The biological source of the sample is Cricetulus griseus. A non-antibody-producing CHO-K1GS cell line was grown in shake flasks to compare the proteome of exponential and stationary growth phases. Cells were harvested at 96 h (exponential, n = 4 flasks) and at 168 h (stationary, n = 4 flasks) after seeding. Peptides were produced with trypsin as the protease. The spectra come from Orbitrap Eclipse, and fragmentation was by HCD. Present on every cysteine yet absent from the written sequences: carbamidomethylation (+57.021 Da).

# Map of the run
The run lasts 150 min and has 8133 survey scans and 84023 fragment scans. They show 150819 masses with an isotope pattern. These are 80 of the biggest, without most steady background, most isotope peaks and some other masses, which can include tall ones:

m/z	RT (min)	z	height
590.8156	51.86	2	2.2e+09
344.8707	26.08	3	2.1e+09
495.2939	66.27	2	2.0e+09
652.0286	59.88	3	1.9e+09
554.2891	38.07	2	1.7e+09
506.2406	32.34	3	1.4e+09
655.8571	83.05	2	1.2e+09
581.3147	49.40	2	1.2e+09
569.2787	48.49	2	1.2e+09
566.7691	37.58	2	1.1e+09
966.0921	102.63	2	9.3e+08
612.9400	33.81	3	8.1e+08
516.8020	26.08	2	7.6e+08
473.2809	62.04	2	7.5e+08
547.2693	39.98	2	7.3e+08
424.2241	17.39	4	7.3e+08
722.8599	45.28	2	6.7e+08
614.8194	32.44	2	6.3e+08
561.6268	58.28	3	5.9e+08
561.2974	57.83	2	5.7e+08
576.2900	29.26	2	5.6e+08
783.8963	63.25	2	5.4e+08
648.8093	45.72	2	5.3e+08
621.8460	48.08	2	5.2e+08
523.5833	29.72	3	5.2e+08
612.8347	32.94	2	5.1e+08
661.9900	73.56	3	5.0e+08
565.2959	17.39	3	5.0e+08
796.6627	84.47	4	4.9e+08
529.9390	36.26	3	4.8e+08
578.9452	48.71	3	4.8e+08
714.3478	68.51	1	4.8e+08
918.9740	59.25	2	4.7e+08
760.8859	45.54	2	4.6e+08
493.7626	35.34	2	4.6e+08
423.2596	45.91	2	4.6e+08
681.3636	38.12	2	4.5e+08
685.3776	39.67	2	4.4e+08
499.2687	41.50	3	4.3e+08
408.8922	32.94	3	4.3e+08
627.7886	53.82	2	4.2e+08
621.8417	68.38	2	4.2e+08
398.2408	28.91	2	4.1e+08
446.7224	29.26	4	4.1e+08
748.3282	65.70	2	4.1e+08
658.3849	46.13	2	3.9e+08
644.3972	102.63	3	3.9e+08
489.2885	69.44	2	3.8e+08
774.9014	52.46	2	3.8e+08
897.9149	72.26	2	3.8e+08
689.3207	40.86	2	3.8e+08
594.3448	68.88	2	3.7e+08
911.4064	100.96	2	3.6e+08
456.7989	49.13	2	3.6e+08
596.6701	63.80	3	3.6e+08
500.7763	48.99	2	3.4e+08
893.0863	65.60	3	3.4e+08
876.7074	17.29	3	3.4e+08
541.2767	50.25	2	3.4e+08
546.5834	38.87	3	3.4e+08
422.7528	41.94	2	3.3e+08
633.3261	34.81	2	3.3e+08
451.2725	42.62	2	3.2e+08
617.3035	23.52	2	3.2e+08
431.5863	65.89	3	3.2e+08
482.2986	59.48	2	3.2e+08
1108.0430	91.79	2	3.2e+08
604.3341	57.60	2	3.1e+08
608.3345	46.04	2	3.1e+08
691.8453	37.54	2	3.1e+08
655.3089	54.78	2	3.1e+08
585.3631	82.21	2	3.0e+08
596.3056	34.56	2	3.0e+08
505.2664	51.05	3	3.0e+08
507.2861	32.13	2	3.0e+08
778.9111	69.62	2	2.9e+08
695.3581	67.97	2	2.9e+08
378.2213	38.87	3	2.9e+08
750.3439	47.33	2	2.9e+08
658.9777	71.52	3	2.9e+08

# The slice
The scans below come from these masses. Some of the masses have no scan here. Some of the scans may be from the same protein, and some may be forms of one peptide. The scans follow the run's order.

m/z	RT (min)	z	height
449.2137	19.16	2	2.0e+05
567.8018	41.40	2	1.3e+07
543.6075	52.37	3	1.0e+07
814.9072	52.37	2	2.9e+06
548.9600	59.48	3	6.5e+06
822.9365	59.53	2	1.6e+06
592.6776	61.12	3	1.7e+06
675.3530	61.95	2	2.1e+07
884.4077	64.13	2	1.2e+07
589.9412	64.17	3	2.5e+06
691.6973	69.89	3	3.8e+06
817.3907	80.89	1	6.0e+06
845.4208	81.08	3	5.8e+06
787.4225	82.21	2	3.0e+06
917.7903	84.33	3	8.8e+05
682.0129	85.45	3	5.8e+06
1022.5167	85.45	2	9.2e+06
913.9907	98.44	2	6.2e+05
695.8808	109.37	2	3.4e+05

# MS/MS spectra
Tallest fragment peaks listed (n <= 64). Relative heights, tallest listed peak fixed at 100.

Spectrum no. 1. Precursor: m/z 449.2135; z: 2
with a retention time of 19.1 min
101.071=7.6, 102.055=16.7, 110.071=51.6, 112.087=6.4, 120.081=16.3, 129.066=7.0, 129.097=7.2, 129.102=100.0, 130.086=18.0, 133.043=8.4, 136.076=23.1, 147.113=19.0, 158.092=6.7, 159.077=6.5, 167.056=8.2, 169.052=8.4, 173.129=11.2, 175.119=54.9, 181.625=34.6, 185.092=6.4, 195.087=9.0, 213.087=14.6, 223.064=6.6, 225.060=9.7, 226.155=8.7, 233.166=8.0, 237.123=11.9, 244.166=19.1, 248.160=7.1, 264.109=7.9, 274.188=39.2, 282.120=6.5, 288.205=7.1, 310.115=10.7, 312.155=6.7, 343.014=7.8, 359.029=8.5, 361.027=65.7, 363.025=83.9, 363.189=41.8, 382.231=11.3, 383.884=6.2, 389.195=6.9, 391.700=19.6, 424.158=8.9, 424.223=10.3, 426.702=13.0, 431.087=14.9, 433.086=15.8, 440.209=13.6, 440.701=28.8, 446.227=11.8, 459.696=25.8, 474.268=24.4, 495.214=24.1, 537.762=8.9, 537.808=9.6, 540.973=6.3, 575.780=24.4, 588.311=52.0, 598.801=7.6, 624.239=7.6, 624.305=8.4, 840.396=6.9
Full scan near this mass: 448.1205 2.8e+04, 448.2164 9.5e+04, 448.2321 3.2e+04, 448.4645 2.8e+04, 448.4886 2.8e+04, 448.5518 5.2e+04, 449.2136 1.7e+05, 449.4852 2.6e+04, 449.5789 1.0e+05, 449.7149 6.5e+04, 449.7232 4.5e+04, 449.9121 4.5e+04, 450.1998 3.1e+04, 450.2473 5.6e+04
Assignment: no confident match

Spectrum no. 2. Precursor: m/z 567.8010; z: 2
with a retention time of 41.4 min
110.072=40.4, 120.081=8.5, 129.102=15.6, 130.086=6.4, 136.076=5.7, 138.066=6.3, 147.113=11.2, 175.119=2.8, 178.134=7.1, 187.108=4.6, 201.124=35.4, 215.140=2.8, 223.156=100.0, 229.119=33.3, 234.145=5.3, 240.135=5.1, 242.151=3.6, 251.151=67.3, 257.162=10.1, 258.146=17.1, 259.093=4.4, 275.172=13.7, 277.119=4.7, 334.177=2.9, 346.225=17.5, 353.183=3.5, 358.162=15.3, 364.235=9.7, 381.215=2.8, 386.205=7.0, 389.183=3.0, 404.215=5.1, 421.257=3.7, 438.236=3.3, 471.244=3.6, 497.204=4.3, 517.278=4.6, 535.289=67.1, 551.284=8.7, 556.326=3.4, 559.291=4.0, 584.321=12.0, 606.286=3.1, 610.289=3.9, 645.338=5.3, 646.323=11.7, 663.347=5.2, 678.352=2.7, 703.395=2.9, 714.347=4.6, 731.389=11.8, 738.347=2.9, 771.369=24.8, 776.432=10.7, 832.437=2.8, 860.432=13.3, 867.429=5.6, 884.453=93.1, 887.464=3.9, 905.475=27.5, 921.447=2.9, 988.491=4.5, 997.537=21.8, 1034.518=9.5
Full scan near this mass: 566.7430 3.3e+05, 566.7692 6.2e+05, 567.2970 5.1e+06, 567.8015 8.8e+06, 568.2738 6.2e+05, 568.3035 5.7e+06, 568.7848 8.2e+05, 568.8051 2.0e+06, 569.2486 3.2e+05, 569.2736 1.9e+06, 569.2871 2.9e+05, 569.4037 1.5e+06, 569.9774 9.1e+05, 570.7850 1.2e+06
Assignment: HIIGYFEQK
Estimated confidence: 99%
Other possibilities: -
Source protein: Endoplasmic reticulum resident protein 44 (Erp44, A0A8C2MU28)
Peak labels:
223.16  a2
884.45  y7
251.15  b2
110.07  imm(H)
771.37  y6
997.54  y8
346.23  b3-H2O
258.15  y2-NH3
129.10  y1-H2O
275.17  y2
860.43  b7
584.32  b5
731.39  b6
147.11  y1
257.16  y2-H2O
364.24  b3
551.28  y4
120.08  imm(F)
386.21  y3-H2O
130.09  y1-NH3
136.08  imm(Y)
867.43  y7-NH3
404.22  y3
277.12  int(FE)
714.35  y5
988.49  b8
497.20  int(GYFE)
559.29  precursor-NH3²⁺
421.26  b4
556.33  a5
334.18  int(IGY)
703.40  a6
832.44  a7
Another precursor seems to contribute: VEELQPGFSK (2+, m/z 567.30): b2 229.12, y2 234.15, b3 358.16, y3 381.22, y4 438.24, b4 471.24, y5 535.29, y6 663.35, y7 776.43, y8 905.48, y9 1034.52

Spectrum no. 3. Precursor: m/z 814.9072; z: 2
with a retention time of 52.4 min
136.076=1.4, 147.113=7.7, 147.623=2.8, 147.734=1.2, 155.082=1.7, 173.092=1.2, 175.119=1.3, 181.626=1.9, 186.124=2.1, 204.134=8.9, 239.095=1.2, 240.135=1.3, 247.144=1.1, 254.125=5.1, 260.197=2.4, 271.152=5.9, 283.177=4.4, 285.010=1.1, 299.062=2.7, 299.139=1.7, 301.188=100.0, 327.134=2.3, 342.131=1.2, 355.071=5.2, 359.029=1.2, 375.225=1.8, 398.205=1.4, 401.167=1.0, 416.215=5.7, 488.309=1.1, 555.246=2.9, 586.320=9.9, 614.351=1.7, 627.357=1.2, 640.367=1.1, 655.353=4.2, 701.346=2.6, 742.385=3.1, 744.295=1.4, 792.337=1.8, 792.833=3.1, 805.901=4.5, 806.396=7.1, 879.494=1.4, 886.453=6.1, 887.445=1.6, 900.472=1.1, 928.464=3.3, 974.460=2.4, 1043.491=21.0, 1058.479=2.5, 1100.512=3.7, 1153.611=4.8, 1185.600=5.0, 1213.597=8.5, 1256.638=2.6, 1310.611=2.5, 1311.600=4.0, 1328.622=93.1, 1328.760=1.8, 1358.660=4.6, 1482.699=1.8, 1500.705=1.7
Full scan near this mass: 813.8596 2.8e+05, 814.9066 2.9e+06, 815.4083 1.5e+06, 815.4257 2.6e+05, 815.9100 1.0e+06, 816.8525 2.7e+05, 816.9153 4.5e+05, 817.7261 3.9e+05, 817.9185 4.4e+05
Assignment: NRPSSISWDGLDPGK
Estimated confidence: 99%
Other possibilities: -
Source protein: Phosphatidylethanolamine-binding protein 1 (Pebp1, A0A8C2MPJ6)
Peak labels:
301.19  y3
1328.62  b12
1043.49  b9
586.32  y6
204.13  y2
1213.60  b11
147.11  y1
806.40  precursor-NH3²⁺
271.15  b2
416.22  y4
254.13  b2-NH3
1185.60  a11
1358.66  y13
805.90  precursor-H2O²⁺
283.18  y3-H2O
655.35  b6
1311.60  b12-NH3
1100.51  b10
928.46  b8
742.39  b7
701.35  y7
1310.61  b12-H2O
974.46  y9
186.12  y2-H2O
1482.70  b14
155.08  int(PG)
398.21  y4-H2O
627.36  a6
900.47  a8
401.17  int(DGLD)

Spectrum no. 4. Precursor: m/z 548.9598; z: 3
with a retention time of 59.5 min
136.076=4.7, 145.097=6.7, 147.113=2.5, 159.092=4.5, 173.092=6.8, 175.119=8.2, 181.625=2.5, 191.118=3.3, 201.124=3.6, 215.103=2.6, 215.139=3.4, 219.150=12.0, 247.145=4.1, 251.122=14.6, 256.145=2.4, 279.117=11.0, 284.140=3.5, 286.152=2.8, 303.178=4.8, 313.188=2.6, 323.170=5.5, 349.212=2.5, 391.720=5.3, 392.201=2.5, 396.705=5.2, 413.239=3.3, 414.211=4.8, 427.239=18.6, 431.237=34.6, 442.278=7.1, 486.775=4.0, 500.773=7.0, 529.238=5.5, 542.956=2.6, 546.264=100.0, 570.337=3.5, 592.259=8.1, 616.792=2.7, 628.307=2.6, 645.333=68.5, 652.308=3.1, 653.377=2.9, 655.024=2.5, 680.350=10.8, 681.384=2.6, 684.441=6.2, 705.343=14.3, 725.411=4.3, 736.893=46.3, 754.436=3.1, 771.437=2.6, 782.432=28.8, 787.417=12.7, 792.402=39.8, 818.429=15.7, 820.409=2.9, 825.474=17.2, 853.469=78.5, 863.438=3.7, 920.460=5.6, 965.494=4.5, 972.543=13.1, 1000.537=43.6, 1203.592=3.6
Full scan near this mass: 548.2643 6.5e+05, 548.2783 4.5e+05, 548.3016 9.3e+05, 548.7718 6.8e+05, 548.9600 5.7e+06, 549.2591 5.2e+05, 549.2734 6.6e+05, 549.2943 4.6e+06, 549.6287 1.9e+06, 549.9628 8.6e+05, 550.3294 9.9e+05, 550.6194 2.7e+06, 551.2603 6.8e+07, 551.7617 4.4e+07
Assignment: ATIRPWGAFVDQQR
Estimated confidence: 99%
Other possibilities: -
Source protein: PRA1 family protein (Rabac1, A0A8C2MWC7)
Peak labels:
546.26  y4
853.47  b8
645.33  y5
736.89  y12²⁺
1000.54  b9
792.40  y6
431.24  y3
782.43  b7
427.24  b8²⁺
825.47  a8
972.54  a9
787.42  y13²⁺
219.15  int(FV-CO)
680.35  y11²⁺
175.12  y1
442.28  b4
500.77  b9²⁺
173.09  b2
145.10  a2
920.46  y8
529.24  y4-NH3
323.17  y5²⁺
391.72  b7²⁺
396.71  y6²⁺
303.18  y2
414.21  y3-NH3
159.09  imm(W)
725.41  b6
247.15  int(FV)
863.44  y7
1203.59  y10
284.14  int(PW)
215.14  int(TI)
754.44  a7
286.15  y2-NH3
628.31  y5-NH3
542.96  precursor-H2O³⁺
215.10  int(VD)
256.15  int(PW-CO)
Another precursor seems to contribute: MFILSDGEGK (2+, m/z 548.77): y1 147.11, b2 279.12, b3 392.20, y6 592.26, y7 705.34, y8 818.43, y9 965.49

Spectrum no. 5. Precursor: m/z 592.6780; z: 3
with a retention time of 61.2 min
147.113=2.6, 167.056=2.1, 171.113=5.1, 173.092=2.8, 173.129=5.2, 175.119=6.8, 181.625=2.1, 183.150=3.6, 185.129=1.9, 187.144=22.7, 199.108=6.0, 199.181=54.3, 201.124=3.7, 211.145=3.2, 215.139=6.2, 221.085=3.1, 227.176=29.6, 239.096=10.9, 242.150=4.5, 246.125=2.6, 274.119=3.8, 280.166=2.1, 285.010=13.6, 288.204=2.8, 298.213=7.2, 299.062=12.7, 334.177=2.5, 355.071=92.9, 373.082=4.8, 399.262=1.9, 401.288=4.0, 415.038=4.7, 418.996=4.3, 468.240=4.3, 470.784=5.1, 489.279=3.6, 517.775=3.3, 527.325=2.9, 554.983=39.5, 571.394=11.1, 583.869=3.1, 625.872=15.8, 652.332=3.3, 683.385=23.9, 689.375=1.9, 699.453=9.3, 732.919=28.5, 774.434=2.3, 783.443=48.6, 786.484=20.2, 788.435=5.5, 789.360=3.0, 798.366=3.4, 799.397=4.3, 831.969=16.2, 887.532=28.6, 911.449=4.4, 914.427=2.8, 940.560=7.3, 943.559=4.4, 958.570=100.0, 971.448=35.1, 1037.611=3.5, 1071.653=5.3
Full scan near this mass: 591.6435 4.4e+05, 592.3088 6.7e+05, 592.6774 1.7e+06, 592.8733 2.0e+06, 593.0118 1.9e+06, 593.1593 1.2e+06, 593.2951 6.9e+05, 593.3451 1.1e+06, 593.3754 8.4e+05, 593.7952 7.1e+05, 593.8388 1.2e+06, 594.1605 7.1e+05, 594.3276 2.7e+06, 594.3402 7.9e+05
Assignment: IPTVDGRPPGLALGTGVR
Estimated confidence: 99%
Other possibilities: -
Source protein: Uncharacterized protein KIAA1522 homolog isoform X2 (Kiaa1522, A0A9J7FCF9)
Peak labels:
783.44  y16²⁺
554.98  y17³⁺
732.92  y15²⁺
683.39  y14²⁺
786.48  y8
831.97  y17²⁺
625.87  y13²⁺
940.56  y10
175.12  y1
470.78  y10²⁺
242.15  int(GLA)
183.15  a2
489.28  y5
1037.61  y11
211.15  b2
774.43  y16-H2O²⁺
Another precursor seems to contribute: IIATSQGLLIR (2+, m/z 592.87): b2 227.18, y2 288.20, b3 298.21, b4 399.26, y3 401.29, y5 571.39, y6 699.45, y8 887.53, y9 958.57, y10 1071.65

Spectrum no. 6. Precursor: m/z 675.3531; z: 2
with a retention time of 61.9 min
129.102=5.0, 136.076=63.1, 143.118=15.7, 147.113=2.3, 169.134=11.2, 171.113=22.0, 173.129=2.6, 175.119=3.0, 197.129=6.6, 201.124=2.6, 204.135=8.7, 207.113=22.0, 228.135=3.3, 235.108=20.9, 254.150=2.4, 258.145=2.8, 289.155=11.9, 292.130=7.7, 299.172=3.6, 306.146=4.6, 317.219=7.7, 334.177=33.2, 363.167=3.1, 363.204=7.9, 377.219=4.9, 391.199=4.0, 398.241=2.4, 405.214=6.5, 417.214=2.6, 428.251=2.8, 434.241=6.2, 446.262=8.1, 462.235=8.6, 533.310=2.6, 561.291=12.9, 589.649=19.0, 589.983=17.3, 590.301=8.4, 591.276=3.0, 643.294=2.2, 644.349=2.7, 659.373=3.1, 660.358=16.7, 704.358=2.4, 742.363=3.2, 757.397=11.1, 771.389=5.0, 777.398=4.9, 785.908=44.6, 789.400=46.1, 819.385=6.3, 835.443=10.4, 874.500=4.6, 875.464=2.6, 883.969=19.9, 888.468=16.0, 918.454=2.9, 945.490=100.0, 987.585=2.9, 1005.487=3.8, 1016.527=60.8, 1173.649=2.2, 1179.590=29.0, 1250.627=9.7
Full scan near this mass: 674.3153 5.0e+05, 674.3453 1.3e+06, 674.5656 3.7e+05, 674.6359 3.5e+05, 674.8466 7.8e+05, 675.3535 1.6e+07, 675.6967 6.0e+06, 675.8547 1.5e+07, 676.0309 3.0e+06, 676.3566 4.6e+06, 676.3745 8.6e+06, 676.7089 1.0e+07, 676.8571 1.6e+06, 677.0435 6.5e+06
Assignment: VAYAGVEVDELGK
Estimated confidence: 99%
Other possibilities: -
Source protein: Phosphatidylethanolamine-binding protein 1 (Pebp1, A0A8C2MPJ6)
Peak labels:
945.49  y9
136.08  imm(Y)
1016.53  y10
334.18  b3
1179.59  y11
171.11  b2
207.11  int(AY-CO)
235.11  int(AY)
660.36  y6
888.47  y8
143.12  a2
561.29  y5
1250.63  y12
204.14  y2
462.24  b5
590.30  y11²⁺
446.26  y4
292.13  int(YAG)
317.22  y3
405.21  b4
434.24  a5
129.10  y1-H2O
377.22  a4
306.15  int(AYA)
391.20  int(YAGV)
228.14  int(AGV)
363.17  int(AYAG)
428.25  y4-H2O
147.11  y1

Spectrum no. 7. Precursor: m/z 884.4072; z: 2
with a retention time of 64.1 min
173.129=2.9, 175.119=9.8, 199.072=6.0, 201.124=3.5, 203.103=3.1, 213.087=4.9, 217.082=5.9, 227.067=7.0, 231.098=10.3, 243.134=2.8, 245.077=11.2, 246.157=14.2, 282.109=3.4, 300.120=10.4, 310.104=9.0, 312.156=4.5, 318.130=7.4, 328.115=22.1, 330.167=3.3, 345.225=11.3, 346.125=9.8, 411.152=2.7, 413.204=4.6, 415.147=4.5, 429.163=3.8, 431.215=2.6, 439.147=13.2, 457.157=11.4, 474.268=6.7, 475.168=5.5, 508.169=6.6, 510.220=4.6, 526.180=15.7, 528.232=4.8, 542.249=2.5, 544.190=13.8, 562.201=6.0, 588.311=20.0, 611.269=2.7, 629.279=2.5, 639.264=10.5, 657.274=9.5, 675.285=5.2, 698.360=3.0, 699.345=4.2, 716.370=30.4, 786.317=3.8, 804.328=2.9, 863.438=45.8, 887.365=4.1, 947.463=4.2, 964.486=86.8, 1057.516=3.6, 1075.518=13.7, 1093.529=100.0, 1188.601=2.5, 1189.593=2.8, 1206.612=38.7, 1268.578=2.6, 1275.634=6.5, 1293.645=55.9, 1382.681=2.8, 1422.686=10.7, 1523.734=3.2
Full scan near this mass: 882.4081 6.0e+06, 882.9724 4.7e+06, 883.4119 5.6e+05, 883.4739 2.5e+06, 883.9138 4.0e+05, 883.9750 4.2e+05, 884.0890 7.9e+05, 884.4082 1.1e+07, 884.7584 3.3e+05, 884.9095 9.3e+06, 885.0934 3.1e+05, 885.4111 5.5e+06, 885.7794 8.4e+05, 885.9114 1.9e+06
Assignment: EDTESLETFQNEVAR
Estimated confidence: 99%
Other possibilities: -
Source protein: Endoplasmic reticulum resident protein 44 (Erp44, A0A8C2MU28)
Peak labels:
1093.53  y9
964.49  y8
1293.65  y11
863.44  y7
1206.61  y10
716.37  y6
328.12  b3-H2O
588.31  y5
246.16  y2
544.19  b5-H2O
1075.52  y9-H2O
457.16  b4-H2O
345.23  y3
245.08  b2
1422.69  y12
231.10  int(TE)
346.13  b3
175.12  y1
657.27  b6-H2O
318.13  a3
227.07  b2-H2O
474.27  y4
1275.63  y11-H2O
562.20  b5
217.08  a2
475.17  b4
675.29  b6
213.09  int(TE-H2O)
312.16  int(ESL-H2O)
699.35  y6-NH3
947.46  y8-NH3
887.37  b8-H2O
786.32  b7-H2O
201.12  int(SL)
330.17  int(ESL)
1523.73  y13
203.10  int(TE-CO)
698.36  y6-H2O
173.13  int(SL-CO)
804.33  b7
243.13  int(LE)
1189.59  y10-NH3
431.22  int(TESL)
1188.60  y10-H2O

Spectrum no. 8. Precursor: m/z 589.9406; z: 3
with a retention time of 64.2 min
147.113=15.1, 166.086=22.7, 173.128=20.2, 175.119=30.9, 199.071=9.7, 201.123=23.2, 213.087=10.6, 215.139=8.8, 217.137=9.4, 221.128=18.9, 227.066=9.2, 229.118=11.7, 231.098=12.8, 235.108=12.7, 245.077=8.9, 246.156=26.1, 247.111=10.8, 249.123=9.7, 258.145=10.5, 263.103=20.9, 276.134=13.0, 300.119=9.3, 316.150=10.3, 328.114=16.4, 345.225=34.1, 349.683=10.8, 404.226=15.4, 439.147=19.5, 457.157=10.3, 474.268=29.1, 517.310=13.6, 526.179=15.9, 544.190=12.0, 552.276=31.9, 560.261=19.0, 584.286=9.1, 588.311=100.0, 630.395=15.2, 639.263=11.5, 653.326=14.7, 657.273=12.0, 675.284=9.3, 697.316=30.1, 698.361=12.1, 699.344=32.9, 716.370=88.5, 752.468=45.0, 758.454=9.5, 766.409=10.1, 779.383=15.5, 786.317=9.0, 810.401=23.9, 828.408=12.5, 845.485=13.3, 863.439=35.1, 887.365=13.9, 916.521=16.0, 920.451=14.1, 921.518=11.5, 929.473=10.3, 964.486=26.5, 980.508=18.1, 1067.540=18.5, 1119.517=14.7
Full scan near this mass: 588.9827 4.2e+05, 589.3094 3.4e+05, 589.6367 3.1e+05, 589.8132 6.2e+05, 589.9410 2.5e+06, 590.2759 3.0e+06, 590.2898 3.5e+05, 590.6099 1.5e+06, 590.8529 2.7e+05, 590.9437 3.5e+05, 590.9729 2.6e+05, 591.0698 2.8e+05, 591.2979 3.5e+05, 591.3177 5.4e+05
The same neutral mass as scan 7, at another charge and at about the same time. Shared peaks include scan 7's y1, y2, y3, y4, y5, y6, y7 and y8.
Assignment: EDTESLETFQNEVAR
Estimated confidence: 99%
Other possibilities: -
Source protein: Endoplasmic reticulum resident protein 44 (Erp44, A0A8C2MU28)
Peak labels:
588.31  y5
716.37  y6
863.44  y7
345.23  y3
699.34  y6-NH3
175.12  y1
474.27  y4
964.49  y8
246.16  y2
201.12  int(SL)
173.13  int(SL-CO)
221.13  int(TF-CO)
328.11  b3-H2O
887.37  b8-H2O
276.13  int(FQ)
231.10  int(TE)
698.36  y6-H2O
544.19  b5-H2O
657.27  b6-H2O
229.12  int(EV)
349.68  y6-H2O²⁺
213.09  int(TE-H2O)
457.16  b4-H2O
249.12  int(TF)
675.28  b6
227.07  b2-H2O
786.32  b7-H2O
245.08  b2

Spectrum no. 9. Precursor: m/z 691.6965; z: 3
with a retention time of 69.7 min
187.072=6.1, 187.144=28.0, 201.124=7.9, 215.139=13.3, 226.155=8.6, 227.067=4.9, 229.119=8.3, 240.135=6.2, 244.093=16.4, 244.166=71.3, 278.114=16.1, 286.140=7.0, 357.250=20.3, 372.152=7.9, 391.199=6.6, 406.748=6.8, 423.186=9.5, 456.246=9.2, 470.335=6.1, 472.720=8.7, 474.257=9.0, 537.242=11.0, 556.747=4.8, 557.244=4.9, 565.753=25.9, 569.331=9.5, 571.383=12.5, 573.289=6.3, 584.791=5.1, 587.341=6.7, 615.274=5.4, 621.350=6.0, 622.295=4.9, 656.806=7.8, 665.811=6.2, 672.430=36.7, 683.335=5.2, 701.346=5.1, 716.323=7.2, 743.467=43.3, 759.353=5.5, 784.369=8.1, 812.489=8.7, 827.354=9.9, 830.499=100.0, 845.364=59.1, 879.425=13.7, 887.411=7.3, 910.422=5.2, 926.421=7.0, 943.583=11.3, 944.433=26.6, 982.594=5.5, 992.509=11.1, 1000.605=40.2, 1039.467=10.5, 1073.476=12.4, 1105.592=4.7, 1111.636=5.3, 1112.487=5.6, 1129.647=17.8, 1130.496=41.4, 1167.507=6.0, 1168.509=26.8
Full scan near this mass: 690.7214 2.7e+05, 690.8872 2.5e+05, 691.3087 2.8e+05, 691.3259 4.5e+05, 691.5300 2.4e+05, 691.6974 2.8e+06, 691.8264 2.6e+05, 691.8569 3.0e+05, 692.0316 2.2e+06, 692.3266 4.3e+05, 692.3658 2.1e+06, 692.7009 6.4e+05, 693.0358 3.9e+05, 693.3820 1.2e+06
Assignment: DQQKDTEVEGLSATTLLPK
Estimated confidence: 99%
Other possibilities: -
Source protein: PRA1 family protein (Rabac1, A0A8C2MWC7)
Peak labels:
830.50  y8
244.17  y2
845.36  b7
743.47  y7
1130.50  b10
1000.61  y10
672.43  y6
187.14  int(TL-CO)
944.43  b8
565.75  b10²⁺
357.25  y3
1129.65  y11
244.09  b2
215.14  int(TL)
571.38  y5
1073.48  b9
943.58  y9
537.24  b9²⁺
827.35  b7-H2O
423.19  b7²⁺
472.72  b8²⁺
812.49  y8-H2O
226.16  y2-H2O
229.12  int(EV)
372.15  b3
201.12  int(LS)
656.81  b12-H2O²⁺
716.32  b6
926.42  b8-H2O
286.14  int(VEG)
406.75  y8-H2O²⁺
665.81  b12²⁺
187.07  int(EG)
470.34  y4
1112.49  b10-H2O
982.59  y10-H2O
615.27  b5
1111.64  y11-H2O
227.07  b2-NH3
622.30  b11²⁺
557.24  b10-NH3²⁺
556.75  b10-H2O²⁺

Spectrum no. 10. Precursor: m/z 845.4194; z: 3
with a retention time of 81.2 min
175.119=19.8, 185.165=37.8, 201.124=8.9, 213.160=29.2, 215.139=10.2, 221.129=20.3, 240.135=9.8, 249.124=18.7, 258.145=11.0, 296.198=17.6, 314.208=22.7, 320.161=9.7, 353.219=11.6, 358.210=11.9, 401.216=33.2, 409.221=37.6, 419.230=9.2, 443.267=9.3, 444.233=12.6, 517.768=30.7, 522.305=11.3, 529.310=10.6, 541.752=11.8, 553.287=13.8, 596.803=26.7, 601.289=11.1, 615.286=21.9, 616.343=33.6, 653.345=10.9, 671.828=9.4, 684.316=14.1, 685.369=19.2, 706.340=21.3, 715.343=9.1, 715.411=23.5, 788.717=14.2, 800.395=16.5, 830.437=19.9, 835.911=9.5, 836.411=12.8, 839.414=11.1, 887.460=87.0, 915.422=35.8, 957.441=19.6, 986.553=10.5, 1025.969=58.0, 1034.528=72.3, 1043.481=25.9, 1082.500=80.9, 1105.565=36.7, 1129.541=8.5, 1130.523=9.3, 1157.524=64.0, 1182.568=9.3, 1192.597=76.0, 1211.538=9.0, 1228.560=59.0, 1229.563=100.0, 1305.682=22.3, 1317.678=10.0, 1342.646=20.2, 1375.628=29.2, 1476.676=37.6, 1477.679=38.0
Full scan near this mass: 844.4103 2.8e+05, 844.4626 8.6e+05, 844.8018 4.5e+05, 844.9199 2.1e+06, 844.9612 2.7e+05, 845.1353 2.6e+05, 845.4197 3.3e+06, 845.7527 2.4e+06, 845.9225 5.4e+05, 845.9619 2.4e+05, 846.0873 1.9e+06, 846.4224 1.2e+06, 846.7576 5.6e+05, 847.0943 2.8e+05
Assignment: VASILHDDCAFLSAFGDVSKPER
Estimated confidence: 99%
Other possibilities: -
Source protein: Endoplasmic reticulum resident protein 44 (Erp44, A0A8C2MU28)
Peak labels:
1229.56  b11
887.46  y8
1082.50  b10
1192.60  y11
1034.53  y9
1025.97  y18²⁺
1105.57  y10
616.34  y5
401.22  y3
517.77  y9²⁺
596.80  y11²⁺
715.41  y6
1305.68  y12
615.29  b11²⁺
706.34  b13-H2O²⁺
1342.65  b12
830.44  y7
175.12  y1
957.44  y17²⁺
788.72  y21³⁺
553.29  y10²⁺
444.23  y8²⁺
358.21  y6²⁺
541.75  b10²⁺
353.22  b4-H2O
839.41  precursor-H2O³⁺
258.15  b3
653.35  y12²⁺
529.31  y4
240.14  b3-H2O
671.83  b12²⁺
1182.57  y21²⁺
419.23  int(AFLS)
715.34  b13²⁺
201.12  int(SI)
Another precursor seems to contribute: VITFANQDDYISFR (2+, m/z 844.92): b2 213.16, b3 314.21, y3 409.22, y4 522.31, y5 685.37, y6 800.40, y7 915.42, y8 1043.48, y9 1157.52, y10 1228.56, y11 1375.63, y12 1476.68

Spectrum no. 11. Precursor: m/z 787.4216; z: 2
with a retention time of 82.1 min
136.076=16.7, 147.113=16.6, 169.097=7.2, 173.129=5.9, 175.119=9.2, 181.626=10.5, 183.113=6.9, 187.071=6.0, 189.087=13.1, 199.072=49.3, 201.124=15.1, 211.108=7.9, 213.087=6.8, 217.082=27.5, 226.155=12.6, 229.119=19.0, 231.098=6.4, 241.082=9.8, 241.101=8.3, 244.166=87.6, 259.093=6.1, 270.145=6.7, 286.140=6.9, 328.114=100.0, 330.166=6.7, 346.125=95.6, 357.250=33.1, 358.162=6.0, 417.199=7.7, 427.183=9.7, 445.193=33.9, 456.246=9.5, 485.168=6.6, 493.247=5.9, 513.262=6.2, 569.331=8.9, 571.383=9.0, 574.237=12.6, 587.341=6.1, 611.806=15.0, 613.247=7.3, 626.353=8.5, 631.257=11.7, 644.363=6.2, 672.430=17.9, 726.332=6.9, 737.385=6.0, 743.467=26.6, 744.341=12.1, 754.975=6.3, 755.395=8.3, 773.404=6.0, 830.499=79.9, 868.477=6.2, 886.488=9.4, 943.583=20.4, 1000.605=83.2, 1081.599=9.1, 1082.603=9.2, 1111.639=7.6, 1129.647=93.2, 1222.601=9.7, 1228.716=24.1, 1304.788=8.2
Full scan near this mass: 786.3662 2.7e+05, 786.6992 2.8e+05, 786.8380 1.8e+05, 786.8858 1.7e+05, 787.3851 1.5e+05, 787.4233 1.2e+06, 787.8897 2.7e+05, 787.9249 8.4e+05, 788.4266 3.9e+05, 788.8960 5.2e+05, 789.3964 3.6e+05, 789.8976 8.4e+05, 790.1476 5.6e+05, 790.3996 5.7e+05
Against scan 9, this peptide measures about 499.24 Da lighter. The peaks in common include scan 9's y3, y5, y6, y7, y8, y9, y10 and y11. Moved by the same mass: that scan's b6 to 217.08 (b2 here), b7 to 346.13 (b3 here), b8 to 445.19 (b4 here), b9 to 574.24 (b5 here), b10 to 631.26 (b6 here).
Assignment: DTEVEGLSATTLLPK
Estimated confidence: 99%
Other possibilities: -
Source protein: PRA1 family protein (Rabac1, A0A8C2MWC7)
Peak labels:
328.11  b3-H2O
346.13  b3
1129.65  y11
244.17  y2
1000.61  y10
830.50  y8
199.07  b2-H2O
445.19  b4
357.25  y3
217.08  b2
743.47  y7
1228.72  y12
943.58  y9
229.12  int(EV)
672.43  y6
147.11  y1
201.12  int(LS)
189.09  a2
574.24  b5
226.16  y2-H2O
744.34  b7
631.26  b6
427.18  b4-H2O
571.38  y5
211.11  int(EV-H2O)
417.20  a4
1111.64  y11-H2O
613.25  b6-H2O
726.33  b7-H2O
286.14  int(VEG)
183.11  int(LS-H2O)
213.09  int(TE-H2O)
330.17  int(TEV)
231.10  int(TE)
187.07  int(EG)
358.16  int(EVE)
173.13  int(LS-CO)

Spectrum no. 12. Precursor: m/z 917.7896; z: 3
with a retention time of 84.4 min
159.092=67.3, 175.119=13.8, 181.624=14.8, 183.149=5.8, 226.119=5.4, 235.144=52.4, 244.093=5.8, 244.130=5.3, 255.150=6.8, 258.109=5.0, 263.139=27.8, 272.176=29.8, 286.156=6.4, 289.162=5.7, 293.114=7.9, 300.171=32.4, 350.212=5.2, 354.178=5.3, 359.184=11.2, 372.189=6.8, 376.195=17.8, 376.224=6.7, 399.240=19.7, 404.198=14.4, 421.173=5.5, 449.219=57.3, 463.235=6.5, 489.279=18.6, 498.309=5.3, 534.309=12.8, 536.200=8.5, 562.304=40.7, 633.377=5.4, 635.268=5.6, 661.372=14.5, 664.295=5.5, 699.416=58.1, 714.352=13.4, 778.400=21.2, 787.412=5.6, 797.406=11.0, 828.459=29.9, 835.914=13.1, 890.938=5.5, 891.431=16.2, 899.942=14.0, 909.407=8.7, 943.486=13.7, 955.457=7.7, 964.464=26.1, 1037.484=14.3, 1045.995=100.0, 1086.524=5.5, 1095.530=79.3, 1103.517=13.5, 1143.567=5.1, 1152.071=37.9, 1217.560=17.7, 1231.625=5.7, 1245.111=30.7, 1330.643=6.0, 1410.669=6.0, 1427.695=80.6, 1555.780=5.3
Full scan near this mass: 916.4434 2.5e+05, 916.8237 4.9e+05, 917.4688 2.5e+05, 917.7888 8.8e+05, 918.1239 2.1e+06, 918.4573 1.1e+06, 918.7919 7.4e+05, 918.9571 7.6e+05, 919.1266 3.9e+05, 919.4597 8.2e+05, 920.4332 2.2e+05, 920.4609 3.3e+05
Assignment: YVWLVYEQDKPLNCDEPILSNR
Estimated confidence: 99%
Other possibilities: -
Source protein: Phosphatidylethanolamine-binding protein 1 (Pebp1, A0A8C2MPJ6)
Peak labels:
1046.00  y17²⁺
1427.70  y12
1095.53  y18²⁺
159.09  imm(W)
699.42  y6
449.22  b3
235.14  a2
562.30  b4
1152.07  y19²⁺
300.17  int(WL)
1245.11  y20²⁺
828.46  y7
272.18  int(WL-CO)
263.14  b2
964.46  y16²⁺
778.40  y13²⁺
399.24  int(VWL)
489.28  y4
376.20  y3
1217.56  y10
891.43  y15-NH3²⁺
661.37  b5
1037.48  y17-NH3²⁺
899.94  y15²⁺
175.12  y1
943.49  y8
1103.52  y9
714.35  y12²⁺
835.91  y14²⁺
534.31  a4
536.20  int(YEQD)
293.11  int(YE)
955.46  y16-H2O²⁺
372.19  int(QDK)
376.22  int(LVY)
286.16  int(VW)
1330.64  y11
1410.67  y12-NH3
244.09  int(QD)
289.16  y2
1086.52  y18-H2O²⁺
890.94  y15-H2O²⁺
421.17  int(YEQ)
633.38  a5
244.13  int(DK)
1555.78  y13
498.31  int(VWLV)
350.21  y6²⁺
1143.57  y19-NH3²⁺
258.11  int(EQ)

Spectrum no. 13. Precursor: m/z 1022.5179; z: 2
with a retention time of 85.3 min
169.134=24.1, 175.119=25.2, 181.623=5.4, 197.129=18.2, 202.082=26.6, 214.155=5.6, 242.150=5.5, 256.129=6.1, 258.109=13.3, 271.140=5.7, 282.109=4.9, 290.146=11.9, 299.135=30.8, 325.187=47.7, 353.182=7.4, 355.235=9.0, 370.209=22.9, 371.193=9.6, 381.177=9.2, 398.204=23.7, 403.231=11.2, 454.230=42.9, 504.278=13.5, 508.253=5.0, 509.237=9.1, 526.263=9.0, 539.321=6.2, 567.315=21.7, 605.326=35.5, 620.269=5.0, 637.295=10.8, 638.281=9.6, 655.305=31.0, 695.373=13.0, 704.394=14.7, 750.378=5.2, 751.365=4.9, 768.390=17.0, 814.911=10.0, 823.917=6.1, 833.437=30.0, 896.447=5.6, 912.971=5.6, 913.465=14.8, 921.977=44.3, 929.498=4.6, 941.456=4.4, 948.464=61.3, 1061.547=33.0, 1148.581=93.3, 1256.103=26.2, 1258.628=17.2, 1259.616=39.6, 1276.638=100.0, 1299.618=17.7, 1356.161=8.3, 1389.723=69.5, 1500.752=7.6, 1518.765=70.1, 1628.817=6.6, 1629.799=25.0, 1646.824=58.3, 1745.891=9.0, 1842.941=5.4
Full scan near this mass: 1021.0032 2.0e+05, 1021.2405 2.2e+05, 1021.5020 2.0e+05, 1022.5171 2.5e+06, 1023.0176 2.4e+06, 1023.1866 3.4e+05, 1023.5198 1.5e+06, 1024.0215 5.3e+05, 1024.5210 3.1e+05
Assignment: SNPVQEIQSIDEVTTLDR
Estimated confidence: 99%
Other possibilities: -
Source protein: Endoplasmic reticulum resident protein 44 (Erp44, A0A8C2MU28)
Peak labels:
1276.64  y11
1148.58  y10
1518.77  y13
1389.72  y12
948.46  y8
1646.82  y14
325.19  int(PVQ)
921.98  y16²⁺
454.23  int(PVQE)
1259.62  y11-NH3
605.33  y5
1061.55  y9
655.31  b6
299.14  b3
833.44  y7
202.08  b2
175.12  y1
1629.80  y14-NH3
169.13  int(PV-CO)
398.20  b4
370.21  a4
567.32  int(PVQEI)
197.13  int(PV)
1258.63  y11-H2O
768.39  b7
913.47  y16-NH3²⁺
704.39  y6
504.28  y4
258.11  int(QE)
695.37  int(PVQEIQ)
290.15  y2
403.23  y3
637.30  b6-H2O
814.91  y14-H2O²⁺
371.19  int(QEI)
638.28  b6-NH3
381.18  b4-NH3
509.24  b5-NH3
526.26  b5
1745.89  y15
1500.75  y13-H2O
353.18  int(QEI-H2O)
1628.82  y14-H2O
823.92  y14²⁺
271.14  a3
214.16  int(IQ-CO)
896.45  b8
912.97  y16-H2O²⁺
242.15  int(IQ)
1842.94  y16
750.38  b7-H2O
508.25  b5-H2O
751.37  b7-NH3
282.11  b3-NH3

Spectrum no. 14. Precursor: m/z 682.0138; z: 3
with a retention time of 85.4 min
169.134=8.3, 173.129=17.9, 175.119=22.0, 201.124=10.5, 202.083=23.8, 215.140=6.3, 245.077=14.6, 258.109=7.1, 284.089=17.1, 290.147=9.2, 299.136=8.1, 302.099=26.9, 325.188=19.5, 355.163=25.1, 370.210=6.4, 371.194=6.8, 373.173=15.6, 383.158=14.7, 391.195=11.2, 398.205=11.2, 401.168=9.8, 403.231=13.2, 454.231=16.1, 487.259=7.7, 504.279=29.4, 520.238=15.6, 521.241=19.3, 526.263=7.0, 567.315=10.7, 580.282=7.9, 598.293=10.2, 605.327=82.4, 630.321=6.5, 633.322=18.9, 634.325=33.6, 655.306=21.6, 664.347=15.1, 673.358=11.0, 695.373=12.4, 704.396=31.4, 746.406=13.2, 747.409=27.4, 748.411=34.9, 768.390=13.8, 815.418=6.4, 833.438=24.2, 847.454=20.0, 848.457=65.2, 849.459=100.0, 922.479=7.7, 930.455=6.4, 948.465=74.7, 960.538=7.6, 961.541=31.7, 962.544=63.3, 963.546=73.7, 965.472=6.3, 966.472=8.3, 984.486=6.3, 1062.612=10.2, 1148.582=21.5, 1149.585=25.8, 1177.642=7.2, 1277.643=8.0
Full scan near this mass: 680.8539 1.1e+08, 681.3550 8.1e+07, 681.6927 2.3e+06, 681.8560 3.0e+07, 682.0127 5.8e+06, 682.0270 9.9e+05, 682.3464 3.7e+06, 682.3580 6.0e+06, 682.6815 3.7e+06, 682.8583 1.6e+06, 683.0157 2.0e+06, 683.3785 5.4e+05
The same neutral mass as scan 13, at another charge and at about the same time. Shared peaks include scan 13's y2, y3, y4, y5, y6, y7, y8 and y10.
Assignment: SNPVQEIQSIDEVTTLDR
Estimated confidence: 99%
Other possibilities: -
Source protein: Endoplasmic reticulum resident protein 44 (Erp44, A0A8C2MU28)
Peak labels:
605.33  y5
948.47  y8
704.40  y6
504.28  y4
1149.59  y10+i
833.44  y7
202.08  b2
175.12  y1
655.31  b6
1148.58  y10
325.19  int(PVQ)
454.23  int(PVQE)
768.39  b7
403.23  y3
695.37  y12²⁺
398.21  b4
567.32  int(PVQEI)
290.15  y2
299.14  b3
526.26  b5
371.19  int(QEI)
370.21  a4
930.46  y8-H2O
965.47  b9-H2O
Another precursor seems to contribute: EGDVLTLLESER (2+, m/z 680.85): b3 302.10, y3 391.20, b4 401.17, y4 520.24, y5 633.32, y6 746.41, y7 847.45, y8 960.54

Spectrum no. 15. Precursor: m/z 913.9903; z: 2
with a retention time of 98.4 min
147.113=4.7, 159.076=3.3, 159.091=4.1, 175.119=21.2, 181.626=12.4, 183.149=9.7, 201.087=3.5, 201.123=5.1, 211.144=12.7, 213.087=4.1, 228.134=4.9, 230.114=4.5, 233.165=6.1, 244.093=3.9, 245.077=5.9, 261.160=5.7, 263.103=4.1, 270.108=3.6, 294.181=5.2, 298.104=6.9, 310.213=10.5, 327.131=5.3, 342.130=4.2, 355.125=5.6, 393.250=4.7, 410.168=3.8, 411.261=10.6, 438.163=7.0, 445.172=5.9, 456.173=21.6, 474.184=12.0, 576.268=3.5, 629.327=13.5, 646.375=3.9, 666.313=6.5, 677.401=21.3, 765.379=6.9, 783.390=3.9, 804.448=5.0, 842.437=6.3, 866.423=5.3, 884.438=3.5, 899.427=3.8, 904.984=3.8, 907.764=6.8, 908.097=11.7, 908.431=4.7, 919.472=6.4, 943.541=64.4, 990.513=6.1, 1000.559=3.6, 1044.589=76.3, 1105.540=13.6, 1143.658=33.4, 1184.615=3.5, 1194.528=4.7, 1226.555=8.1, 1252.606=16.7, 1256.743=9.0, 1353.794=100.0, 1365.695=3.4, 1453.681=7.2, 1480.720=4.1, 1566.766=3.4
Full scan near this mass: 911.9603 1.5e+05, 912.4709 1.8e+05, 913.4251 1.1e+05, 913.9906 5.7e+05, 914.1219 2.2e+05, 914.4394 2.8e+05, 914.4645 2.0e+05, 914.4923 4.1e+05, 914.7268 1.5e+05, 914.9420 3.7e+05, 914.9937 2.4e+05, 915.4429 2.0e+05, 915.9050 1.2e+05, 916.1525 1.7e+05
Assignment: EDAGTPLVTPSLLQMVR
Estimated confidence: 99%
Other possibilities: -
Source protein: Uncharacterized protein KIAA1522 homolog isoform X2 (Kiaa1522, A0A9J7FCF9)
Peak labels:
1353.79  y12
1044.59  y9
943.54  y8
1143.66  y10
456.17  b5-H2O
677.40  y12²⁺
175.12  y1
211.14  int(PL)
474.18  b5
411.26  int(TPLV)
310.21  int(PLV)
183.15  int(PL-CO)
1256.74  y11
765.38  b8-H2O
298.10  b3-H2O
666.31  b7-H2O
245.08  b2
355.13  b4-H2O
866.42  b9-H2O
201.12  int(VT)
230.11  int(AGT)
646.38  y5
783.39  b8
244.09  int(DAG)
904.98  precursor-H2O²⁺
884.44  b9
159.08  int(GT)

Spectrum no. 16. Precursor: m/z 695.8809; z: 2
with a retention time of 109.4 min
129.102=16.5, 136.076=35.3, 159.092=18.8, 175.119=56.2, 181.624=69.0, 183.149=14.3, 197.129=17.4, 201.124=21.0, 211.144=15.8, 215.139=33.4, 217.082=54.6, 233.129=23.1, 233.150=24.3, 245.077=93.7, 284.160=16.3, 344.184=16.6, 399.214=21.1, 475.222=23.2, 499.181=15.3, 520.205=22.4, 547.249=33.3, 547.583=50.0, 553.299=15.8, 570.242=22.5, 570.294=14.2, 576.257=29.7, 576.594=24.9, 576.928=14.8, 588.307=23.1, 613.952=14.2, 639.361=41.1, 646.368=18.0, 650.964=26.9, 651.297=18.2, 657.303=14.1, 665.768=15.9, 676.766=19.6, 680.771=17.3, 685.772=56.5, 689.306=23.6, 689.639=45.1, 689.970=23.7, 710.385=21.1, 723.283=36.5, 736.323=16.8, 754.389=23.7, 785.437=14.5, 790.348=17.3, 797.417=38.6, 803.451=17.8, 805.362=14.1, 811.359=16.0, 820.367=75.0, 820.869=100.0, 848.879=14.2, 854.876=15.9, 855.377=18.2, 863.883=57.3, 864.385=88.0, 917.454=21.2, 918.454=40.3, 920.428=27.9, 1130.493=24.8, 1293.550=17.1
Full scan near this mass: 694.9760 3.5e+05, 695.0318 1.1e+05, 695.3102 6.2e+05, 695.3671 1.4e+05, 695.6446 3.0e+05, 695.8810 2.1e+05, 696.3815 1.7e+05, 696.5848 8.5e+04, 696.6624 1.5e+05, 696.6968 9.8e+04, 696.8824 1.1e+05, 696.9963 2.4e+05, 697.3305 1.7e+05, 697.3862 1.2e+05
Assignment: LTEMLPSVSSILT
Estimated confidence: 90%
Other possibilities: -
Source protein: Geranylgeranyl transferase type-2 subunit alpha (Rabggta, G3HDD1)
Peak labels:
215.14  b2
233.15  y2
475.22  b4
588.31  b5
803.45  y8
197.13  b2-H2O
344.18  b3
785.44  y8-H2O
570.29  b5-H2O

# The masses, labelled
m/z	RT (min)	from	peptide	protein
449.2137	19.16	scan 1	unknown	-
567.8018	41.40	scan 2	HIIGYFEQK	Erp44
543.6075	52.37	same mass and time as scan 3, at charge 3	NRPSSISWDGLDPGK	Pebp1
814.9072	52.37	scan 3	NRPSSISWDGLDPGK	Pebp1
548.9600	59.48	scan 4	ATIRPWGAFVDQQR	Rabac1
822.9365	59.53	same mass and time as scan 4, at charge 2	ATIRPWGAFVDQQR	Rabac1
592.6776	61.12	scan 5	IPTVDGRPPGLALGTGVR	Uncharacterized protein KIAA1522 homolog isoform X2 (A0A9J7FCF9)
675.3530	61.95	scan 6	VAYAGVEVDELGK	Pebp1
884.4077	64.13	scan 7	EDTESLETFQNEVAR	Erp44
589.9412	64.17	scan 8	EDTESLETFQNEVAR	Erp44
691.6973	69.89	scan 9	DQQKDTEVEGLSATTLLPK	Rabac1
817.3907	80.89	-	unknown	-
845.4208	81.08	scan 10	VASILHDDCAFLSAFGDVSKPER	Erp44
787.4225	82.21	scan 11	DTEVEGLSATTLLPK	Rabac1
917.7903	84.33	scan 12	YVWLVYEQDKPLNCDEPILSNR	Pebp1
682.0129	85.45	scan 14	SNPVQEIQSIDEVTTLDR	Erp44
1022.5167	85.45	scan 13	SNPVQEIQSIDEVTTLDR	Erp44
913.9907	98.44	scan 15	EDAGTPLVTPSLLQMVR	Uncharacterized protein KIAA1522 homolog isoform X2 (A0A9J7FCF9)
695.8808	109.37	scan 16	LTEMLPSVSSILT	Rabggta

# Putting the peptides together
- Scans 2, 7, 8, 10, 13 and 14: 4 peptides of Endoplasmic reticulum resident protein 44 (Erp44, A0A8C2MU28). These scans cover residues 141-158, 162-170, 181-203 and 271-285 of its 406 residues.
- Scans 3, 6 and 12: 3 peptides of Phosphatidylethanolamine-binding protein 1 (Pebp1, A0A8C2MPJ6). These scans cover residues 27-39, 48-62 and 140-161 of its 207 residues.
- Scans 4, 9 and 11: 3 peptides of PRA1 family protein (Rabac1, A0A8C2MWC7). These scans cover residues 6-24 and 40-53 of its 185 residues.
- Scans 5 and 15: 2 peptides of Uncharacterized protein KIAA1522 homolog isoform X2 (Kiaa1522, A0A9J7FCF9). These scans cover residues 252-269 and 867-883 of its 1081 residues.